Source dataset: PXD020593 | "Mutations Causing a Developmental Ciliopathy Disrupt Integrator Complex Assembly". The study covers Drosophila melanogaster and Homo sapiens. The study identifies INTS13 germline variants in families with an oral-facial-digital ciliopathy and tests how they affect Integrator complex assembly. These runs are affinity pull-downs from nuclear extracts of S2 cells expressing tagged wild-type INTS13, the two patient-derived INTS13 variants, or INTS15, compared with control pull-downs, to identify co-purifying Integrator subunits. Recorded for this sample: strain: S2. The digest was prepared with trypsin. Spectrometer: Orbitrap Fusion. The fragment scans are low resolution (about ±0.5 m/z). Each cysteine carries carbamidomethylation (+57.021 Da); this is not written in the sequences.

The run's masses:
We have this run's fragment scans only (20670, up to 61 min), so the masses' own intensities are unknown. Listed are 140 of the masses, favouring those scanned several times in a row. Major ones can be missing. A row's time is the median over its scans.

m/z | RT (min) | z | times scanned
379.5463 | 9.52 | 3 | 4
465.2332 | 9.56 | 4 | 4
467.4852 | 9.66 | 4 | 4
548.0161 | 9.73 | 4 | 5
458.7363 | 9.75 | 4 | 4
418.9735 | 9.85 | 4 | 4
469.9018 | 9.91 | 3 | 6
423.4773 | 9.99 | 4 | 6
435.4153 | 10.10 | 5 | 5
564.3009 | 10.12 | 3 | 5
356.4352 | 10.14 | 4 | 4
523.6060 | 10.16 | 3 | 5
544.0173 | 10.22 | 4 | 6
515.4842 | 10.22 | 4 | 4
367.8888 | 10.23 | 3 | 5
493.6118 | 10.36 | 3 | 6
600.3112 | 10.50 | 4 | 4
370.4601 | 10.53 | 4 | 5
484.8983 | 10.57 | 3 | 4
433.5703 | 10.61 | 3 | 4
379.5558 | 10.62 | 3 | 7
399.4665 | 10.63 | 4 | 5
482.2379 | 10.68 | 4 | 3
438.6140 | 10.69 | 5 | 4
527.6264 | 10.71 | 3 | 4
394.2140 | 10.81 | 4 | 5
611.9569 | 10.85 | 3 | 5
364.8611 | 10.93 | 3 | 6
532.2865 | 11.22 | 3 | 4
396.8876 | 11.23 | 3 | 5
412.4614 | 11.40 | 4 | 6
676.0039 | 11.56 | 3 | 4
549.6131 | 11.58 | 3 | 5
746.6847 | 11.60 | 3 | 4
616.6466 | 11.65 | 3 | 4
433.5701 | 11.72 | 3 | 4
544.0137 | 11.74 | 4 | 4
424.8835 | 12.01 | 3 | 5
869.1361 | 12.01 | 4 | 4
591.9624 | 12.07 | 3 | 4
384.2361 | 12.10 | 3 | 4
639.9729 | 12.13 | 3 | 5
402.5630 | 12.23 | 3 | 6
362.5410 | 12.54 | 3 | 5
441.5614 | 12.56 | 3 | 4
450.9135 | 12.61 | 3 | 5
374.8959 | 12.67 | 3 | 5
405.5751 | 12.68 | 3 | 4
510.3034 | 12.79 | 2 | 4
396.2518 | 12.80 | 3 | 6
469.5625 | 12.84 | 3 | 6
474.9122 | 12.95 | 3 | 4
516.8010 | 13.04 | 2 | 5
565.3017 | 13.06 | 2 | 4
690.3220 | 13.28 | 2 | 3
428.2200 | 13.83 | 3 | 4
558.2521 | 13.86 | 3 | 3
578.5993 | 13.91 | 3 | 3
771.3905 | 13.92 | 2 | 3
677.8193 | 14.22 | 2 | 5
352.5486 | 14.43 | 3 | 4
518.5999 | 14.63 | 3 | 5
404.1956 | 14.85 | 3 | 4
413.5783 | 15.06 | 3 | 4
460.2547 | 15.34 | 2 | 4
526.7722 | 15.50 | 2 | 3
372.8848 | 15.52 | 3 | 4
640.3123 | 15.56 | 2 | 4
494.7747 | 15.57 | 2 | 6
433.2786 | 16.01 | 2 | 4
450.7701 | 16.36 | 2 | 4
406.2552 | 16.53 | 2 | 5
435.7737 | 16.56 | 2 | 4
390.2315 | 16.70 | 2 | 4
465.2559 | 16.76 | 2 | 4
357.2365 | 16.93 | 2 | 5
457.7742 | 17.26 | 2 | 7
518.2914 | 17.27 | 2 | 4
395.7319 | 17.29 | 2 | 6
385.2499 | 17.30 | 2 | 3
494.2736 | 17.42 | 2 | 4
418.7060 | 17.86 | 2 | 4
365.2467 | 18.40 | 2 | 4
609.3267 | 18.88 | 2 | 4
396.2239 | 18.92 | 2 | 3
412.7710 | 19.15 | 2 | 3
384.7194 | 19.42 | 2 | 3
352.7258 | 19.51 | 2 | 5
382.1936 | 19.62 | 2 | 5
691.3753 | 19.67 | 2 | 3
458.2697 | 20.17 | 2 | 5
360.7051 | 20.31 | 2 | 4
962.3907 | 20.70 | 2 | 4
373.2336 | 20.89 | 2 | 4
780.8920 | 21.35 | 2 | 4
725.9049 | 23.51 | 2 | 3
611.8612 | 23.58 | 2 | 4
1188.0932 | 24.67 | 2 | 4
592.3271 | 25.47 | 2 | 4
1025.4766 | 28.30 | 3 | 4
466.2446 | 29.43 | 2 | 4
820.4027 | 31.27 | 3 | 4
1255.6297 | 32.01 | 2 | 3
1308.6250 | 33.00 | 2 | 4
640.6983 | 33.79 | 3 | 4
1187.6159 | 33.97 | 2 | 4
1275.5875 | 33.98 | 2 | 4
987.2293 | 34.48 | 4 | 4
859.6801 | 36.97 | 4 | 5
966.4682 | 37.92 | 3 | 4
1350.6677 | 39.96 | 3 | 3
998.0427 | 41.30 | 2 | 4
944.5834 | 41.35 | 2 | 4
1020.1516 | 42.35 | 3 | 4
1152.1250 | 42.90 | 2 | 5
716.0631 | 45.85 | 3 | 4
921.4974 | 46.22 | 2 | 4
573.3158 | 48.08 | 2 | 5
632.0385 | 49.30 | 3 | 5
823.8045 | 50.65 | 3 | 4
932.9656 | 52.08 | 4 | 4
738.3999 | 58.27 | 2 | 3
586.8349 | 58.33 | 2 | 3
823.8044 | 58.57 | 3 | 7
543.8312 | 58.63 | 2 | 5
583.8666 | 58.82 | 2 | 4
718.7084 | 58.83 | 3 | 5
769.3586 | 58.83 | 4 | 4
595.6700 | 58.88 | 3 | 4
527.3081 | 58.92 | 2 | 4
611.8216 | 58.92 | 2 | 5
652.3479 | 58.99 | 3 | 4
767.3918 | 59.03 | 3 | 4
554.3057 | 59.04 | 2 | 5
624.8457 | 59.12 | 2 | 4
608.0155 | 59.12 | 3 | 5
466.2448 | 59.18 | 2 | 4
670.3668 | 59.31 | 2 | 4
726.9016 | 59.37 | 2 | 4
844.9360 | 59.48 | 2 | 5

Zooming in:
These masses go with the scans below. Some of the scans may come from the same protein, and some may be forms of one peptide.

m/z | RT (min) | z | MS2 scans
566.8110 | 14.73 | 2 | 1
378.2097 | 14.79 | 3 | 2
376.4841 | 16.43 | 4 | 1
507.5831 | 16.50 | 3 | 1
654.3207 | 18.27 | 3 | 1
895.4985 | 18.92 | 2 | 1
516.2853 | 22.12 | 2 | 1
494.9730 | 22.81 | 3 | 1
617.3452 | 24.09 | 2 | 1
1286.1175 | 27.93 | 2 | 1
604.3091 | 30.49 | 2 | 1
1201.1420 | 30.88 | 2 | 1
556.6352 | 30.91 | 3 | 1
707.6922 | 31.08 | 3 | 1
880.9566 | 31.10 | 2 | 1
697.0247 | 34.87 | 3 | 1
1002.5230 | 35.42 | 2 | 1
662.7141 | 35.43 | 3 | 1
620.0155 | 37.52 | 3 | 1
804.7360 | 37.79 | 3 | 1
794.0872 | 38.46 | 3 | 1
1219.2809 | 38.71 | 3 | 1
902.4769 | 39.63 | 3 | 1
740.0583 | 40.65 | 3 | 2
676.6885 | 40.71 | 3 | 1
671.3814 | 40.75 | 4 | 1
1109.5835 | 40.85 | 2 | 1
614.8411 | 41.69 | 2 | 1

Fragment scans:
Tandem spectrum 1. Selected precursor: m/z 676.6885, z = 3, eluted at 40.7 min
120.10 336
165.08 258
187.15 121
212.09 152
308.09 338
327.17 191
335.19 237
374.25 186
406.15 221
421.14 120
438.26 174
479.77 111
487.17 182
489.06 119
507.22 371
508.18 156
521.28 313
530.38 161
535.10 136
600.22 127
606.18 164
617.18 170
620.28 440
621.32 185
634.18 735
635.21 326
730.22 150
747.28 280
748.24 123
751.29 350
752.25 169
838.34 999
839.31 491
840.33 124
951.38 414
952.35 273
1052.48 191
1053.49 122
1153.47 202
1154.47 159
Matched peaks:
335.19: y3 +STK
406.15: y4 +A
507.22: y5 +T
620.28: y6 +L
751.29: y7 +M
838.34: y8 +S
951.38: y9 +L
1052.48: y10 +T
1153.47: y11 +T
308.09: b2 +FC
421.14: b3 +L
535.10: b4 +N
634.18: b5 +V
747.28: b6 +I
374.25: b6²⁺
438.26: b7²⁺ +Q
617.18: b5-NH3
730.22: b6-NH3
530.38: b9-H2O²⁺
606.18: a5
120.10: imm F
508.18: y5 isotope
621.32: y6 isotope
635.21: b5 isotope
748.24: b6 isotope
752.25: y7 isotope
839.31: y8 isotope
952.35: y9 isotope
1053.49: y10 isotope
1154.47: y11 isotope
Best hit: FCLNVIQTTLSMLTASTK [secure]
Source protein: Integrator complex subunit 2 (IntS2, Q9VX31)

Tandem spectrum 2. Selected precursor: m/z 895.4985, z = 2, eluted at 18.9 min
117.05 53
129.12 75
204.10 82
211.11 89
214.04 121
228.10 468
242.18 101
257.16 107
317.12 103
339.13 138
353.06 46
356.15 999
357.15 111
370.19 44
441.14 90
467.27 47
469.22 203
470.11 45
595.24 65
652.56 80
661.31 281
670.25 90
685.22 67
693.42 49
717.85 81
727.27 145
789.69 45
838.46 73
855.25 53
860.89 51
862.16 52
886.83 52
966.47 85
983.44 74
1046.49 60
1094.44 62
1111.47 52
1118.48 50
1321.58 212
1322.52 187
Matched peaks:
204.10: y2 +GK
317.12: y3 +L
670.25: y6 +PQQ
727.27: y7 +G
855.25: y8 +Q
983.44: y9 +Q
1111.47: y10 +Q
1321.58: y12 +PI
717.85: y13²⁺ +I
228.10: b2 +VQ
356.15: b3 +Q
469.22: b4 +I
129.12: y1-H2O
838.46: y8-NH3
966.47: y9-NH3
1094.44: y10-NH3
211.11: b2-NH3
339.13: b3-NH3
1046.49: b9-NH3
441.14: a4
661.31: b6-H2O or y12²⁺
357.15: b3 isotope
470.11: b4 isotope
1322.52: y12 isotope
Best hit: VQQIPIQQQGPQQLGK [secure]
Source protein: PAX-interacting protein 1 (Ptip, Q9VUB7)

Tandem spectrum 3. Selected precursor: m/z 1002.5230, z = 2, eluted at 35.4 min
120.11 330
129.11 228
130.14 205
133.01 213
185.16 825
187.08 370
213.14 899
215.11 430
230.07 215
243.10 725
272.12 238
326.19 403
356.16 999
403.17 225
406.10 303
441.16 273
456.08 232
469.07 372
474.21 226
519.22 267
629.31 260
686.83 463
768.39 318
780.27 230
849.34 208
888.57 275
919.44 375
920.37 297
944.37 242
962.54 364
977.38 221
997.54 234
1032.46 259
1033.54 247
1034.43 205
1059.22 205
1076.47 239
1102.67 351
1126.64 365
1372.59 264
Matched peaks:
272.12: y2 +PR
403.17: y3 +M
629.31: y5 +II
944.37: y8 +VSE
1372.59: y12
686.83: y12²⁺
768.39: y13²⁺ +Y
243.10: b2 +EL
356.16: b3 +L
469.07: b4 +I
215.11: a2
441.16: a4
1032.46: a9
Best hit: ELLIYPTDDVSEIIMPR [secure]
Source protein: Zizimin, isoform K (Ziz, M9PCG3)

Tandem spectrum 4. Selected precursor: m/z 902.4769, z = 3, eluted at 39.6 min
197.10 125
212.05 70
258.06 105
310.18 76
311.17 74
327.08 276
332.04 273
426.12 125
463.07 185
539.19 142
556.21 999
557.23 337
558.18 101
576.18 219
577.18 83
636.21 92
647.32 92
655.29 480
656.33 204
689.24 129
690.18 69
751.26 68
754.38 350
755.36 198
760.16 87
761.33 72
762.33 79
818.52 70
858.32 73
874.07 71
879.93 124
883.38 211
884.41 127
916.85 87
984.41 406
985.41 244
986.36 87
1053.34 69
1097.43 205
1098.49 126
Matched peaks:
556.21: y5
655.29: y6 +V
754.38: y7 +V
883.38: y8 +E
984.41: y9 +T
1097.43: y10 +L
762.33: y14²⁺
818.52: y15²⁺ +L
916.85: y17²⁺ +PV
332.04: b3 +DTD
463.07: b4 +M
576.18: b5 +I
689.24: b6 +L
760.16: b7 +A
539.19: y5-NH3
647.32: y12-H2O²⁺
1053.34: b10-NH3
557.23: y5 isotope
577.18: b5 isotope
690.18: b6 isotope
884.41: y8 isotope
985.41: y9 isotope
1098.49: y10 isotope
Best hit: DTDMILANPVLPNDVLTEVVPGNIR [secure]
Source protein: General transcription and DNA repair factor IIH helicase subunit XPD (Xpd-RA, D3DMG9)

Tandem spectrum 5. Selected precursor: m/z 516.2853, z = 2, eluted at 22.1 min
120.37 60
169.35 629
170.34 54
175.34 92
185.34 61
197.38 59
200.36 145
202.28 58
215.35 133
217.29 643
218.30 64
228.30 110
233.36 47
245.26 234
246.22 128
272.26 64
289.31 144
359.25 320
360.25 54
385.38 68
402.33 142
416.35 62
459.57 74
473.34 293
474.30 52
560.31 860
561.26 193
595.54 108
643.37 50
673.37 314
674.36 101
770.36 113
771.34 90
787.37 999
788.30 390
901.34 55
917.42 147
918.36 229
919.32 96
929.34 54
Matched peaks:
175.34: y1 +R
289.31: y3 +GG
402.33: y4 +L
473.34: y5 +A
560.31: y6 +S
673.37: y7 +L
787.37: y8 +N
918.36: y9 +M
245.26: b2 +LM
359.25: b3 +N
770.36: y8-NH3
217.29: a2
360.25: b3 isotope
474.30: y5 isotope
561.26: y6 isotope
674.36: y7 isotope
788.30: y8 isotope
919.32: y9 isotope
Best hit: LMNLSALGGR [secure]
Source protein: Integrator complex subunit 2 (IntS2, Q9VX31)

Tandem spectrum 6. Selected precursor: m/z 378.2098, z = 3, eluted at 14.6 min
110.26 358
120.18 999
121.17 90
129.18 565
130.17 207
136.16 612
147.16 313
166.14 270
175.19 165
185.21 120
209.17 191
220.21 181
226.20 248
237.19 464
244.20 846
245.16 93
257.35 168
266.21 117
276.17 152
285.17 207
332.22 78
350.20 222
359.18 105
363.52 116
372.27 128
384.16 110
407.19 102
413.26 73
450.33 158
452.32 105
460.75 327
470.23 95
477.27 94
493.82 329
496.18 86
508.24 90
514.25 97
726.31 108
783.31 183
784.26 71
Matched peaks:
147.16: y1 +K
244.20: y2 +P
407.19: y3 +Y
508.24: y4 +T
783.31: y6 +FQ
460.75: y7²⁺ +H
350.20: b3 +LVH
726.31: b6 +FQT
493.82: b8²⁺ +YP
129.18: y1-H2O
226.20: y2-H2O
332.22: b3-H2O
185.21: a2
372.27: p-H2O³⁺
110.26: imm H
120.18: imm F
136.16: imm Y
784.26: y6 isotope
Best hit: LVHFQTYPK [secure]
Source protein: Integrator complex subunit 2 (IntS2, Q9VX31)

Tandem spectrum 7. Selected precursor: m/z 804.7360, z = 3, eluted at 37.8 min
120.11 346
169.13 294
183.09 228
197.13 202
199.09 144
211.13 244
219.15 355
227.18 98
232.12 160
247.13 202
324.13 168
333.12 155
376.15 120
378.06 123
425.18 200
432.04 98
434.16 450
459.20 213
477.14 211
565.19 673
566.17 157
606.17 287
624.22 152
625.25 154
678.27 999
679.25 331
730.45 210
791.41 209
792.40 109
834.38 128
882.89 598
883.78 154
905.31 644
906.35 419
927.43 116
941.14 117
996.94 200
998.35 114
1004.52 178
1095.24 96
Matched peaks:
232.12: y2 +GR
333.12: y3 +T
434.16: y4 +T
565.19: y5 +M
678.27: y6 +L
791.41: y7 +I
905.31: y8 +N
1004.52: y9 +V
247.13: b2 +FV
376.15: b3 +E
477.14: b4 +T
624.22: b5 +F
834.38: b7 +PI
625.25: b11²⁺
459.20: b4-H2O
606.17: b5-H2O
219.15: a2
120.11: imm F
566.17: y5 isotope
679.25: y6 isotope
792.40: y7 isotope
906.35: y8 isotope
Best hit: FVETFPILADDCVNILMTTGR [secure]
Source protein: Integrator complex subunit 2 (IntS2, Q9VX31)

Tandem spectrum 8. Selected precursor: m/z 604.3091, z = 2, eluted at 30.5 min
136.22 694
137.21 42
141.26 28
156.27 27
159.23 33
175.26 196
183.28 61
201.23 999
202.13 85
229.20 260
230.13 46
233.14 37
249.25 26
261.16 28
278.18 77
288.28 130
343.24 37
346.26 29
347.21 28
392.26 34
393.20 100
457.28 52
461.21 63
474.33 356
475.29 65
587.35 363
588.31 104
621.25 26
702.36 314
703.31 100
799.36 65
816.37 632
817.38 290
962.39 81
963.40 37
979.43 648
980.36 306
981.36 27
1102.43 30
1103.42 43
Matched peaks:
175.26: y1 +R
288.28: y2 +L
474.33: y3 +W
587.35: y4 +I
702.36: y5 +D
816.37: y6 +N
979.43: y7 +Y
229.20: b2 +DL
392.26: b3 +Y
621.25: b5 +ND
457.28: y3-NH3
799.36: y6-NH3
962.39: y7-NH3
201.23: a2
136.22: imm Y
159.23: imm W
475.29: y3 isotope
588.31: y4 isotope
703.31: y5 isotope
817.38: y6 isotope
963.40: y7-NH3 isotope
980.36: y7 isotope
Best hit: DLYNDIWLR [secure]
Source protein: Integrator complex subunit 2 (IntS2, Q9VX31)

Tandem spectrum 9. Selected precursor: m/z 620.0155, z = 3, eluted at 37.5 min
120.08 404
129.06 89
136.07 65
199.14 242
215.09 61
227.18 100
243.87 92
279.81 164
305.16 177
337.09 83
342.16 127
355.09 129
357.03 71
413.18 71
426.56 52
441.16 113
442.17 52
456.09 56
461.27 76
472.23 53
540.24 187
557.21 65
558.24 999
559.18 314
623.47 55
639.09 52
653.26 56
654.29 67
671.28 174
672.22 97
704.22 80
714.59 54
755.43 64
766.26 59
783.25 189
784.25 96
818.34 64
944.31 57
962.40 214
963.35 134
Matched peaks:
305.16: y3 +TGK
461.27: y5 +GV
558.24: y6 +P
279.81: y6²⁺
671.28: y7 +I
818.34: y8 +F
962.40: y10 +GS
227.18: b2 +LL
342.16: b3 +D
441.16: b4 +V
540.24: b5 +V
783.25: b7 +NE
129.06: y1-H2O
653.26: y7-H2O
766.26: b7-NH3
199.14: a2
413.18: a4
755.43: a7
120.08: imm F
559.18: y6 isotope
672.22: y7 isotope
784.25: b7 isotope
963.35: y10 isotope
Best hit: LLDVVNEIGSFIPGVTGK [secure]
Source protein: Cerebral cavernous malformation 3 (Ccm3, Q9VF70)

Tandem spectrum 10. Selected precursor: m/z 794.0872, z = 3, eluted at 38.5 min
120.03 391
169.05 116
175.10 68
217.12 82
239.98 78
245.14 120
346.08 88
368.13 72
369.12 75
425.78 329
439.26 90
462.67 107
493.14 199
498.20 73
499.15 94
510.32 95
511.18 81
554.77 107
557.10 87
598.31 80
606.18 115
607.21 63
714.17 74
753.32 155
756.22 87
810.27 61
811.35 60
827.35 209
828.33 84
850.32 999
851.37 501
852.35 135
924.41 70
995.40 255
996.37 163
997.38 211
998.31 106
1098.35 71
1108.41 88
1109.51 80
Matched peaks:
175.10: y1 +R
346.08: y3 +GN
493.14: y4 +F
606.18: y5 +I
753.32: y6 +F
850.32: y7 +P
425.78: y7²⁺
997.38: y8 +F
499.15: y8²⁺
1098.35: y9 +T
557.10: b6
756.22: b8 +QA
827.35: b9 +A
924.41: b10 +P
462.67: b10²⁺
995.40: b11 +A
498.20: b11²⁺
1108.41: b12 +I
554.77: b12²⁺
598.31: b13²⁺ +S
810.27: b9-NH3
120.03: imm F
828.33: b9 isotope
851.37: y7 isotope
996.37: b11 isotope
998.31: y8 isotope
Best hit: IGFPAAQAAPAISSTFPFIFGNR [secure]
Source protein: Tryptophan--tRNA ligase, cytoplasmic (TrpRS, Q0KI98)

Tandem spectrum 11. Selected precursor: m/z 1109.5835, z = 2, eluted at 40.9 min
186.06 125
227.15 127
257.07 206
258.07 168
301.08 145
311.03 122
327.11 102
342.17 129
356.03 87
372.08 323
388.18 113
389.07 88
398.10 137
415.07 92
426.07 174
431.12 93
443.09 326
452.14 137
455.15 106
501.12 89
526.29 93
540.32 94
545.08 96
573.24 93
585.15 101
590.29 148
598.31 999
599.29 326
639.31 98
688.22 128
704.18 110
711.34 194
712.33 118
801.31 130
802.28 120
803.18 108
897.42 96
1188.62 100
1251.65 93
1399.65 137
Matched peaks:
388.18: y3 +LQK
598.31: y5 +PL
711.34: y6 +L
897.42: y7 +W
1188.62: y10 +GYA
301.08: b3 +DAN
372.08: b4 +A
443.09: b5 +A
590.29: b6 +F
257.07: y2-H2O
426.07: b5-NH3
573.24: b6-NH3
415.07: a5
599.29: y5 isotope
Best hit: DANAAFETPIGYAWLPLLQK [secure]
Source protein: Zizimin, isoform K (Ziz, M9PCG3)

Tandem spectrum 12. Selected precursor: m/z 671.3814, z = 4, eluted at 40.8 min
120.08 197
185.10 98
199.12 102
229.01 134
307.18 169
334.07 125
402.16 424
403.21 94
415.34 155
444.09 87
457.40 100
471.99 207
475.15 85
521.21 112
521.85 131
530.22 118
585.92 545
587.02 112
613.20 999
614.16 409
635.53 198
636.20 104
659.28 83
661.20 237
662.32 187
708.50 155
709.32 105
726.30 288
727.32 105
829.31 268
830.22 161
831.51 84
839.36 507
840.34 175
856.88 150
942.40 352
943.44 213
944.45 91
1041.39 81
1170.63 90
Matched peaks:
402.16: y4
613.20: y6 +PN
307.18: y6²⁺
726.30: y7 +I
839.36: y8 +I
334.07: b3 +PVH
530.22: b5 +PV
661.20: b6 +M
829.31: b8 +PA
415.34: b8²⁺
942.40: b9 +L
471.99: b9²⁺
1041.39: b10 +V
521.21: b10²⁺
1170.63: b11 +E
585.92: b11²⁺
635.53: b12²⁺ +V
120.08: imm F
403.21: y4 isotope
614.16: y6 isotope
727.32: y7 isotope
830.22: b8 isotope
840.34: y8 isotope
943.44: b9 isotope
Best hit: PVHPVMPALVEVFVNTLIIPNPTGK [secure]
Source protein: Integrator complex subunit 2 (IntS2, Q9VX31)

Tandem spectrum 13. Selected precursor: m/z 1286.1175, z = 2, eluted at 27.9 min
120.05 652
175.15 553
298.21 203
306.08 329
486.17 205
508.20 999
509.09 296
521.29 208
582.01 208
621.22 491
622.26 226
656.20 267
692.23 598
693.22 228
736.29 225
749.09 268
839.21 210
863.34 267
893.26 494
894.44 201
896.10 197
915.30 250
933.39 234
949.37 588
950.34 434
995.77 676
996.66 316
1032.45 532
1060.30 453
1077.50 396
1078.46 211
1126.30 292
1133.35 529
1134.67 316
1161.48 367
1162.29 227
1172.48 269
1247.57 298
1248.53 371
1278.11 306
Matched peaks:
175.15: y1 +R
508.20: y4 +GFE
621.22: y5 +L
692.23: y6 +A
949.37: y9 +SGI
1077.50: y10 +Q
1247.57: y12 +GL
839.21: y15²⁺ +HEY
995.77: y18²⁺ +GQQ
1060.30: y19²⁺ +E
306.08: b3 +SAF
582.01: b5 +FE
1032.45: b9
1161.48: b10 +E
1134.67: b21²⁺
1172.48: y11-H2O
749.09: b7-H2O
1133.35: y20²⁺ or a10
120.05: imm F
509.09: y4 isotope
622.26: y5 isotope
693.22: y6 isotope
950.34: y9 isotope
1078.46: y10 isotope
1162.29: b10 isotope
Best hit: SAFFEGQQHEYGLQSGIALGFER [secure]
Source protein: Integrator complex subunit 2 (IntS2, Q9VX31)

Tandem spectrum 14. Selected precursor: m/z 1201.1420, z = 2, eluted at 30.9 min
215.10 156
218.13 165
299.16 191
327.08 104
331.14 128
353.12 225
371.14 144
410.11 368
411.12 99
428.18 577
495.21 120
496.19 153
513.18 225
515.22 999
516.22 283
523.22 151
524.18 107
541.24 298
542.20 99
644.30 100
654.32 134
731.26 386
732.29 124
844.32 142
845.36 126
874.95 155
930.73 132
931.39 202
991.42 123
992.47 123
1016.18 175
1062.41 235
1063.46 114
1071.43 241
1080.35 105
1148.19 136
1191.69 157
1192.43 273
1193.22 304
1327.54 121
Matched peaks:
218.13: y2 +AK
331.14: y3 +L
515.22: y5 +PS
644.30: y6 +E
731.26: y7 +S
844.32: y8 +I
991.42: y9 +F
1062.41: y10 +A
1327.54: y12 +HQ
1016.18: y19²⁺
1080.35: y20²⁺ +Q
371.14: b3 +EIQ
428.18: b4 +G
541.24: b5 +I
654.32: b6 +I
353.12: b3-H2O
410.11: b4-H2O
523.22: b5-H2O
215.10: a2
513.18: a5
516.22: y5 isotope
542.20: b5 isotope
732.29: y7 isotope
1063.46: y10 isotope
Best hit: EIQGIIGTYVHQAFISEPSLAK [secure]
Source protein: Integrator complex subunit 2 (IntS2, Q9VX31)

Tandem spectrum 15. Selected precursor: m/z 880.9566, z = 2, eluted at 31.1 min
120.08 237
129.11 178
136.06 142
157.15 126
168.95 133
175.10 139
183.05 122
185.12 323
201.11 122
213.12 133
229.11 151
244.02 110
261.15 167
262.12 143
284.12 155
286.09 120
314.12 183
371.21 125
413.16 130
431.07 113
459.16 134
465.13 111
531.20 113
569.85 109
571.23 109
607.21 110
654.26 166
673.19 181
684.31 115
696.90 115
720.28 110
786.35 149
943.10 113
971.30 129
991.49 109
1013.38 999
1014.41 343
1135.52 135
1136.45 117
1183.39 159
Matched peaks:
175.10: y1 +R
262.12: y2 +S
654.26: y5 +YTQ
459.16: y7²⁺ +YV
1013.38: y8 +P
284.12: b3 +AVL
431.07: b4 +M[Oxidation]
244.02: y2-H2O
413.16: b4-H2O
607.21: a6
120.08: imm F
136.06: imm Y
1014.41: y8 isotope
Best hit: AVLM[Oxidation]FGIPYVYTQSR [secure]
Source protein: General transcription and DNA repair factor IIH helicase subunit XPD (Xpd-RA, D3DMG9)

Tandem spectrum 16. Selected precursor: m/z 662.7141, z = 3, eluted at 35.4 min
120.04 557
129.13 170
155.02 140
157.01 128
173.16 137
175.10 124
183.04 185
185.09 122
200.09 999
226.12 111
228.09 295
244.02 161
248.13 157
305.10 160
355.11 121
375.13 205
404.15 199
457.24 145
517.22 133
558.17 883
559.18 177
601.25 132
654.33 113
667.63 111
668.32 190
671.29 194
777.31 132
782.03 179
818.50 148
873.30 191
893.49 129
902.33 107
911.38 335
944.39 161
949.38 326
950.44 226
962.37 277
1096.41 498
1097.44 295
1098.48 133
Compared with scan 9, this peptide measures about 128.10 Da heavier. Recurring here: scan 9's y3, y6, y7, y8 and y10. Moved by the same mass: scan 9's b2 to 355.11 (b3 here), b5 to 668.32 (b6 here), b7 to 911.38 (b8 here).
Matched peaks:
305.10: y3 +TGK
404.15: y4 +V
558.17: y6 +PG
671.29: y7 +I
818.50: y8 +F
962.37: y10 +GS
873.30: y17²⁺
355.11: b3 +KLL
668.32: b6 +DVV
911.38: b8 +NE
654.33: y7-NH3
944.39: y10-H2O
893.49: b8-H2O
120.04: imm F
559.18: y6 isotope
Best hit: KLLDVVNEIGSFIPGVTGK [secure]
Source protein: Cerebral cavernous malformation 3 (Ccm3, Q9VF70)

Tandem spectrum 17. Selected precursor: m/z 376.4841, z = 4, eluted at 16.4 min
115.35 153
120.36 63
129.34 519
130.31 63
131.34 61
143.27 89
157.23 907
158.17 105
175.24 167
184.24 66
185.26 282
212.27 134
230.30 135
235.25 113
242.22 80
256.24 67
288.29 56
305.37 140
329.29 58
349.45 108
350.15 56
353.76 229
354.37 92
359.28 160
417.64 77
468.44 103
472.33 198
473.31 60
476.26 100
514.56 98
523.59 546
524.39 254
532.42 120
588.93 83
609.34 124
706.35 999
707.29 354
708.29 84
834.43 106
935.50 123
Matched peaks:
175.24: y1 +R
288.29: y2 +I
359.28: y3 +A
472.33: y4 +L
609.34: y5 +H
305.37: y5²⁺
706.35: y6 +P
353.76: y6²⁺
834.43: y7 +K
417.64: y7²⁺
935.50: y8 +T
468.44: y8²⁺
532.42: y9²⁺ +Q
588.93: y10²⁺ +I
185.26: b2 +AL
256.24: b3 +A
523.59: y9-H2O²⁺
157.23: a2 or y1-H2O
473.31: y4 isotope
707.29: y6 isotope
Best hit: ALAAIQTKPHLAIR [secure]
Source protein: Integrator complex subunit 2 (IntS2, Q9VX31)

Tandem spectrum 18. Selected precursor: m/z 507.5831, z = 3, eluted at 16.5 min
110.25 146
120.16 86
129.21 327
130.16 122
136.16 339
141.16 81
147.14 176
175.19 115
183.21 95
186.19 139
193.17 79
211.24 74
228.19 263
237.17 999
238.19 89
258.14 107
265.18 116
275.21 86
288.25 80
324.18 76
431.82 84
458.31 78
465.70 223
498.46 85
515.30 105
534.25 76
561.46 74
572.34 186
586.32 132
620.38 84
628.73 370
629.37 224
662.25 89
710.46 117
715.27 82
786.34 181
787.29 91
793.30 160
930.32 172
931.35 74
Matched peaks:
147.14: y1 +K
275.21: y2 +Q
534.25: y4 +MQ
662.25: y5 +Q
793.30: y6 +M
930.32: y7 +H
465.70: y7²⁺
515.30: y8²⁺ +V
572.34: y9²⁺ +N
628.73: y10²⁺ +L
710.46: y11²⁺ +Y
265.18: b2 +TY
258.14: y2-NH3
237.17: a2
110.25: imm H
136.16: imm Y
931.35: y7 isotope
Best hit: TYLNVHMQMQQK [secure]
Source protein: Integrator complex subunit 2 (IntS2, Q9VX31)

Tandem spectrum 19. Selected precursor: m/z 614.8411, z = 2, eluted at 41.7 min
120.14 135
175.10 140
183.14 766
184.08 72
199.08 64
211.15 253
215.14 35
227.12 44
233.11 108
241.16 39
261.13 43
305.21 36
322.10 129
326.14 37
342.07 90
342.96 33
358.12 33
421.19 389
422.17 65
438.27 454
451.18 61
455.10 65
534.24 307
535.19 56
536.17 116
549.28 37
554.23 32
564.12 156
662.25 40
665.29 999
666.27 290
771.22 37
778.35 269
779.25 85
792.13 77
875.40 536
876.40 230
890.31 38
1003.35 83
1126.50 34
Matched peaks:
175.10: y1 +R
322.10: y2 +F
421.19: y3 +V
534.24: y4 +I
665.29: y5 +M
778.35: y6 +I
875.40: y7 +P
438.27: y7²⁺
241.16: b2 +[Gln->pyro-Glu]-QE
451.18: b4 +IP
564.12: b5 +I
305.21: y2-NH3
890.31: b8-NH3
326.14: a3
536.17: a5
120.14: imm F
422.17: y3 isotope
535.19: y4 isotope
666.27: y5 isotope
779.25: y6 isotope
876.40: y7 isotope
Best hit: [Gln->pyro-Glu]-QEIPIMIVFR [secure]
Source protein: DNA-directed RNA polymerase II subunit RPB2 (Polr2B, P08266)

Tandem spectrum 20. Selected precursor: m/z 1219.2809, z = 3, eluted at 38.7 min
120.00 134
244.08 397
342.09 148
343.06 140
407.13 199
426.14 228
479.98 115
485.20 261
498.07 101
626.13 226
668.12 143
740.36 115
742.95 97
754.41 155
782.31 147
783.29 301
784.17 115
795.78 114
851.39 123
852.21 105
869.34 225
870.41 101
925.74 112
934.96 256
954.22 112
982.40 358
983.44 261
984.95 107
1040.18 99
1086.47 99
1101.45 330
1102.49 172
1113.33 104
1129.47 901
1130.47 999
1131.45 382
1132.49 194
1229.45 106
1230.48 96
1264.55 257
Matched peaks: no assignments
Best hit: not identified

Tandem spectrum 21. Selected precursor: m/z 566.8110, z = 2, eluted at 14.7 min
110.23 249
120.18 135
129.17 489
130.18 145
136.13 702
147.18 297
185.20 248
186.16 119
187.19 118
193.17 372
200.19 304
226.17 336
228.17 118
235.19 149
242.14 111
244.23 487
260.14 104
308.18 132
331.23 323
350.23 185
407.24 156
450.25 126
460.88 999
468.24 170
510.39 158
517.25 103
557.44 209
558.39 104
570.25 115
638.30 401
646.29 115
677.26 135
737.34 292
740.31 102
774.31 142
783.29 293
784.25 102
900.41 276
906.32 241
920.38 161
The same neutral mass as scan 6, at another charge and at about the same time. Shared peaks include scan 6's b3, y1, y2, y3, y6 and y7²⁺.
Matched peaks:
147.18: y1 +K
244.23: y2 +P
407.24: y3 +Y
783.29: y6 +FQT
920.38: y7 +H
460.88: y7²⁺
510.39: y8²⁺ +V
350.23: b3 +LVH
129.17: y1-H2O
226.17: y2-H2O
185.20: a2
110.23: imm H
120.18: imm F
136.13: imm Y
784.25: y6 isotope
Best hit: LVHFQTYPK [secure]
Source protein: Integrator complex subunit 2 (IntS2, Q9VX31)

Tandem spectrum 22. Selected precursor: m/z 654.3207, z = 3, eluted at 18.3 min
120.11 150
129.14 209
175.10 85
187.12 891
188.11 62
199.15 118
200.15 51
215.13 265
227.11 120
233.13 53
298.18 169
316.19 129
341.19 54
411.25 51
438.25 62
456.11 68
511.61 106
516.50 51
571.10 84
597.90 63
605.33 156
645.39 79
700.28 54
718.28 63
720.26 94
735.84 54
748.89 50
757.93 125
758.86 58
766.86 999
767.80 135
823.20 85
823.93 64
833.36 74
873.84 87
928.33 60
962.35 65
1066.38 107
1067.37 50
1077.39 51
Matched peaks:
175.10: y1 +R
605.33: y5
720.26: y6 +D
833.36: y7 +L
962.35: y8 +E
1077.39: y9 +D
718.28: y12²⁺ +END
766.86: y13²⁺ +P
511.61: y13³⁺
823.20: y14²⁺ +L
873.84: y15²⁺ +T
215.13: b2 +TI
316.19: b3 +T
757.93: y13-H2O²⁺
298.18: b3-H2O
411.25: b4-H2O
187.12: a2
Best hit: TITLPENDDELDSNTKR [secure]
Source protein: DNA-directed RNA polymerase II subunit RPB2 (Polr2B, P08266)

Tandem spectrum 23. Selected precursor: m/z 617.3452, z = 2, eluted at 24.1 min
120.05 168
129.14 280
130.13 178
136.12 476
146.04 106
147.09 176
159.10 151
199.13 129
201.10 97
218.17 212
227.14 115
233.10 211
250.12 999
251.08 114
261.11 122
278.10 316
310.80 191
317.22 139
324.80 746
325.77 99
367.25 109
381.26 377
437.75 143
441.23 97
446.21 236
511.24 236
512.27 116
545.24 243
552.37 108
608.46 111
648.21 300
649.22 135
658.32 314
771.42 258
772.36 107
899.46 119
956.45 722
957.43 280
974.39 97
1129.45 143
Matched peaks:
147.09: y1 +K
218.17: y2 +A
317.22: y3 +V
446.21: y4 +E
545.24: y5 +V
658.32: y6 +L
771.42: y7 +L
956.45: y9 +GQ
278.10: b2 +NY
129.14: y1-H2O
201.10: y2-NH3
441.23: y8-H2O²⁺
261.11: b2-NH3
250.12: a2
899.46: y8 or b8-H2O
608.46: p-H2O²⁺
136.12: imm Y
772.36: y7 isotope
957.43: y9 isotope
Best hit: NYGQLLVEVAK [secure]
Source protein: General transcription and DNA repair factor IIH helicase subunit XPD (Xpd-RA, D3DMG9)

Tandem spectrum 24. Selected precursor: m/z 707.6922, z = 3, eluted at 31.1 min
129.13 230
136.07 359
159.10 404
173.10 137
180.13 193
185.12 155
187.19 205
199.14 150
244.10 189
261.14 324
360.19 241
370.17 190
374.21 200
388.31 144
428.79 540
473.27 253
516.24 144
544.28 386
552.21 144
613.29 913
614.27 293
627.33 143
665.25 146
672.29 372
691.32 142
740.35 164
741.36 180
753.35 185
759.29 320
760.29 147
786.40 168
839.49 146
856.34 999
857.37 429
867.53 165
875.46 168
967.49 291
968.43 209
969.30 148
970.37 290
Matched peaks:
360.19: y3 +ANR
473.27: y4 +L
544.28: y5 +A
672.29: y6 +Q
759.29: y7 +S
856.34: y8 +P
428.79: y8²⁺
970.37: y9 +N
261.14: b2 +LM[Oxidation]
374.21: b3 +L
691.32: b6 +LM[Oxidation]G
741.36: y7-H2O
839.49: y8-NH3
786.40: b7-H2O
244.10: b4²⁺ or b2-NH3
760.29: y7 isotope
857.37: y8 isotope
Best hit: LM[Oxidation]LLM[Oxidation]GLSEMNPSQALANR [favoured]; alternatively LM[Oxidation]LLMGLSEM[Oxidation]NPSQALANR [outside chance]
Too few site-determining ions to place the modification firmly.
Source protein: Integrator complex subunit 2 (IntS2, Q9VX31)

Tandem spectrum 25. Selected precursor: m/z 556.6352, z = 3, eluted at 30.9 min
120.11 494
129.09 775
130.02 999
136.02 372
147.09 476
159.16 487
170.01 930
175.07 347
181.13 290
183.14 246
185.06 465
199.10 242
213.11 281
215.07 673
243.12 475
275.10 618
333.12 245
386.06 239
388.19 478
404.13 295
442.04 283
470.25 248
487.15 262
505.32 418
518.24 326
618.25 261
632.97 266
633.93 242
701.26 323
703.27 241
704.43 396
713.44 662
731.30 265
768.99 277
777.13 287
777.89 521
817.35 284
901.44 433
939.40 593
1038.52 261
Matched peaks:
147.09: y1 +K
333.12: y2 +W
404.13: y3 +A
505.32: y4 +T
618.25: y5 +L
731.30: y6 +L
939.40: y8 +AH
470.25: y8²⁺
1038.52: y9 +V
713.44: y12²⁺ +CNL
777.89: y13²⁺ +E
243.12: b2 +IE
632.97: b11²⁺
129.09: y1-H2O
487.15: y4-H2O
768.99: y13-H2O²⁺
215.07: a2
386.06: y3-H2O or b3-NH3
159.16: imm W
Best hit: IECNLVAHLLTAWK [secure]
Source protein: PAX-interacting protein 1 (Ptip, Q9VUB7)

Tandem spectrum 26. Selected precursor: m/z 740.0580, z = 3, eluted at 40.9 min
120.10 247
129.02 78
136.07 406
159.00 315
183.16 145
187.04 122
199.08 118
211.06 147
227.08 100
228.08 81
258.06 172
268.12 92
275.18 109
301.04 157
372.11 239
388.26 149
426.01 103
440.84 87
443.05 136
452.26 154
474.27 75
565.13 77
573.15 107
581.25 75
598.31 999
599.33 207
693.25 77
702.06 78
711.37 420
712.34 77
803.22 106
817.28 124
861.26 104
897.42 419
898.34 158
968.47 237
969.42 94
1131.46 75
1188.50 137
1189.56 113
The same neutral mass as scan 11, in a different charge state and at about the same time. The peaks in common include scan 11's b3, b4, b5, y3, y5, y6, y7 and y10.
Matched peaks:
275.18: y2 +QK
388.26: y3 +L
598.31: y5 +PL
711.37: y6 +L
897.42: y7 +W
968.47: y8 +A
1131.46: y9 +Y
1188.50: y10 +G
187.04: b2 +DA
301.04: b3 +N
372.11: b4 +A
443.05: b5 +A
129.02: y1-H2O
258.06: y2-NH3
581.25: y5-NH3
693.25: y6-H2O
426.01: b5-NH3
573.15: b6-NH3
702.06: b7-NH3
803.22: b8-NH3
120.10: imm F
136.07: imm Y
159.00: imm W
599.33: y5 isotope
712.34: y6 isotope
898.34: y7 isotope
969.42: y8 isotope
1189.56: y10 isotope
Best hit: DANAAFETPIGYAWLPLLQK [secure]
Source protein: Zizimin, isoform K (Ziz, M9PCG3)

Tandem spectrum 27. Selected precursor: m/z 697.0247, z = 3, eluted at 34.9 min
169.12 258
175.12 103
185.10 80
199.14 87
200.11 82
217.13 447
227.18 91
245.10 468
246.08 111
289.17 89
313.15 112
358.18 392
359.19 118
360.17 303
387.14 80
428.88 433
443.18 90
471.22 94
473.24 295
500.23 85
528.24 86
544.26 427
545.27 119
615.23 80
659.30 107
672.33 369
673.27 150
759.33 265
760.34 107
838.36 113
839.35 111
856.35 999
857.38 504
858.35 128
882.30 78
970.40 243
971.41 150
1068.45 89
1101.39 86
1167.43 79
Matched peaks:
175.12: y1 +R
289.17: y2 +N
360.17: y3 +A
473.24: y4 +L
544.26: y5 +A
672.33: y6 +Q
759.33: y7 +S
856.35: y8 +P
428.88: y8²⁺
970.40: y9 +N
1101.39: y10 +M
245.10: b2 +LM
358.18: b3 +L
471.22: b4 +L
387.14: b7²⁺ +MGL
838.36: y8-H2O
217.13: a2
659.30: b6 or y12²⁺
359.19: b3 isotope
545.27: y5 isotope
673.27: y6 isotope
760.34: y7 isotope
857.38: y8 isotope
971.41: y9 isotope
Best hit: LMLLMGLSEMNPSQALANR [secure]
Source protein: Integrator complex subunit 2 (IntS2, Q9VX31)

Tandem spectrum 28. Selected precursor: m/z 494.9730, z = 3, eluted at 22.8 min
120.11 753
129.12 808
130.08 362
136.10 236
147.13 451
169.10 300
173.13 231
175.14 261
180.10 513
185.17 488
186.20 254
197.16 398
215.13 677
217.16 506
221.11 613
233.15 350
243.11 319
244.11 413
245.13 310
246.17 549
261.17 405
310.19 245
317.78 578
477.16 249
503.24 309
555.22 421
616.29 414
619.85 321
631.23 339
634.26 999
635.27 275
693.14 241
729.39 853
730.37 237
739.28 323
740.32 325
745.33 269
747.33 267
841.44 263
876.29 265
Matched peaks:
147.13: y1 +K
246.17: y2 +V
841.44: y8
129.12: y1-H2O
217.16: a2
619.85: y12²⁺ or b12²⁺
120.11: imm F
Best hit: PFLNGLTGKPVLVK [secure]
Source protein: Small nuclear ribonucleoprotein F (SmF, Q24297)

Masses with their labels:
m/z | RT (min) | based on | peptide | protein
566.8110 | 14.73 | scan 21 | LVHFQTYPK | IntS2
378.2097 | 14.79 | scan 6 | LVHFQTYPK | IntS2
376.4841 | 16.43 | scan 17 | ALAAIQTKPHLAIR | IntS2
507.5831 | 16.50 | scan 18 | TYLNVHMQMQQK | IntS2
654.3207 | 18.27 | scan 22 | TITLPENDDELDSNTKR | Polr2B
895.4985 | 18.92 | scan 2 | VQQIPIQQQGPQQLGK | Ptip
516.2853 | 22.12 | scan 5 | LMNLSALGGR | IntS2
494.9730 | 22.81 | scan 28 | PFLNGLTGKPVLVK | SmF
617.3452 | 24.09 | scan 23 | NYGQLLVEVAK | Xpd-RA
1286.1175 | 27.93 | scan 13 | SAFFEGQQHEYGLQSGIALGFER | IntS2
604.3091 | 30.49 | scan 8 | DLYNDIWLR | IntS2
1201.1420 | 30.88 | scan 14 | EIQGIIGTYVHQAFISEPSLAK | IntS2
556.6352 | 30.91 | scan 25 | IECNLVAHLLTAWK | Ptip
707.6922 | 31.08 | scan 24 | LM[Oxidation]LLM[Oxidation]GLSEMNPSQALANR (site uncertain) | IntS2
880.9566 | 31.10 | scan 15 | AVLM[Oxidation]FGIPYVYTQSR | Xpd-RA
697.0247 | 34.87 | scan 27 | LMLLMGLSEMNPSQALANR | IntS2
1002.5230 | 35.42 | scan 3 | ELLIYPTDDVSEIIMPR | Ziz
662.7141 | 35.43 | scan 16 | KLLDVVNEIGSFIPGVTGK | Ccm3
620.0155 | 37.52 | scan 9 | LLDVVNEIGSFIPGVTGK | Ccm3
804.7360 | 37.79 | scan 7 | FVETFPILADDCVNILMTTGR | IntS2
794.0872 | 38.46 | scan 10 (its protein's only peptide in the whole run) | IGFPAAQAAPAISSTFPFIFGNR | TrpRS (rests on one peptide)
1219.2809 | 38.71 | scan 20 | unlabelled | -
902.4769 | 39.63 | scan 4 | DTDMILANPVLPNDVLTEVVPGNIR | Xpd-RA
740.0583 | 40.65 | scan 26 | DANAAFETPIGYAWLPLLQK | Ziz
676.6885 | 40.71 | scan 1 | FCLNVIQTTLSMLTASTK | IntS2
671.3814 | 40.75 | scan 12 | PVHPVMPALVEVFVNTLIIPNPTGK | IntS2
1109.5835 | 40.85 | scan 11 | DANAAFETPIGYAWLPLLQK | Ziz
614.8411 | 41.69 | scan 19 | [Gln->pyro-Glu]-QEIPIMIVFR | Polr2B

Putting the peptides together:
- Scans 1, 5, 6, 7, 8, 12, 13, 14, 17, 18, 21, 24 and 27: 11 peptides of Integrator complex subunit 2 (IntS2, Q9VX31). These scans cover residues 99-121, 230-248, 536-560, 627-636, 717-730, 768-776, 846-857, 913-943, 1000-1017 and 1031-1051 of its 1105 residues.
- Scans 2 and 25: 2 peptides of PAX-interacting protein 1 (Ptip, Q9VUB7). These scans cover residues 1510-1525 and 2007-2020 of its 2294 residues.
- Scans 3, 11 and 26: 2 peptides of Zizimin, isoform K (Ziz, M9PCG3). These scans cover residues 61-77 and 898-917 of its 2298 residues.
- Scans 4, 15 and 23: 3 peptides of General transcription and DNA repair factor IIH helicase subunit XPD (Xpd-RA, D3DMG9). These scans cover residues 312-336, 531-541 and 629-643 of its 781 residues.
- Scans 9 and 16: 2 peptides of Cerebral cavernous malformation 3 (Ccm3, Q9VF70). These scans cover residues 134-152 of its 208 residues.
- Scans 19 and 22: 2 peptides of DNA-directed RNA polymerase II subunit RPB2 (Polr2B, P08266). These scans cover residues 266-275 and 872-888 of its 1176 residues.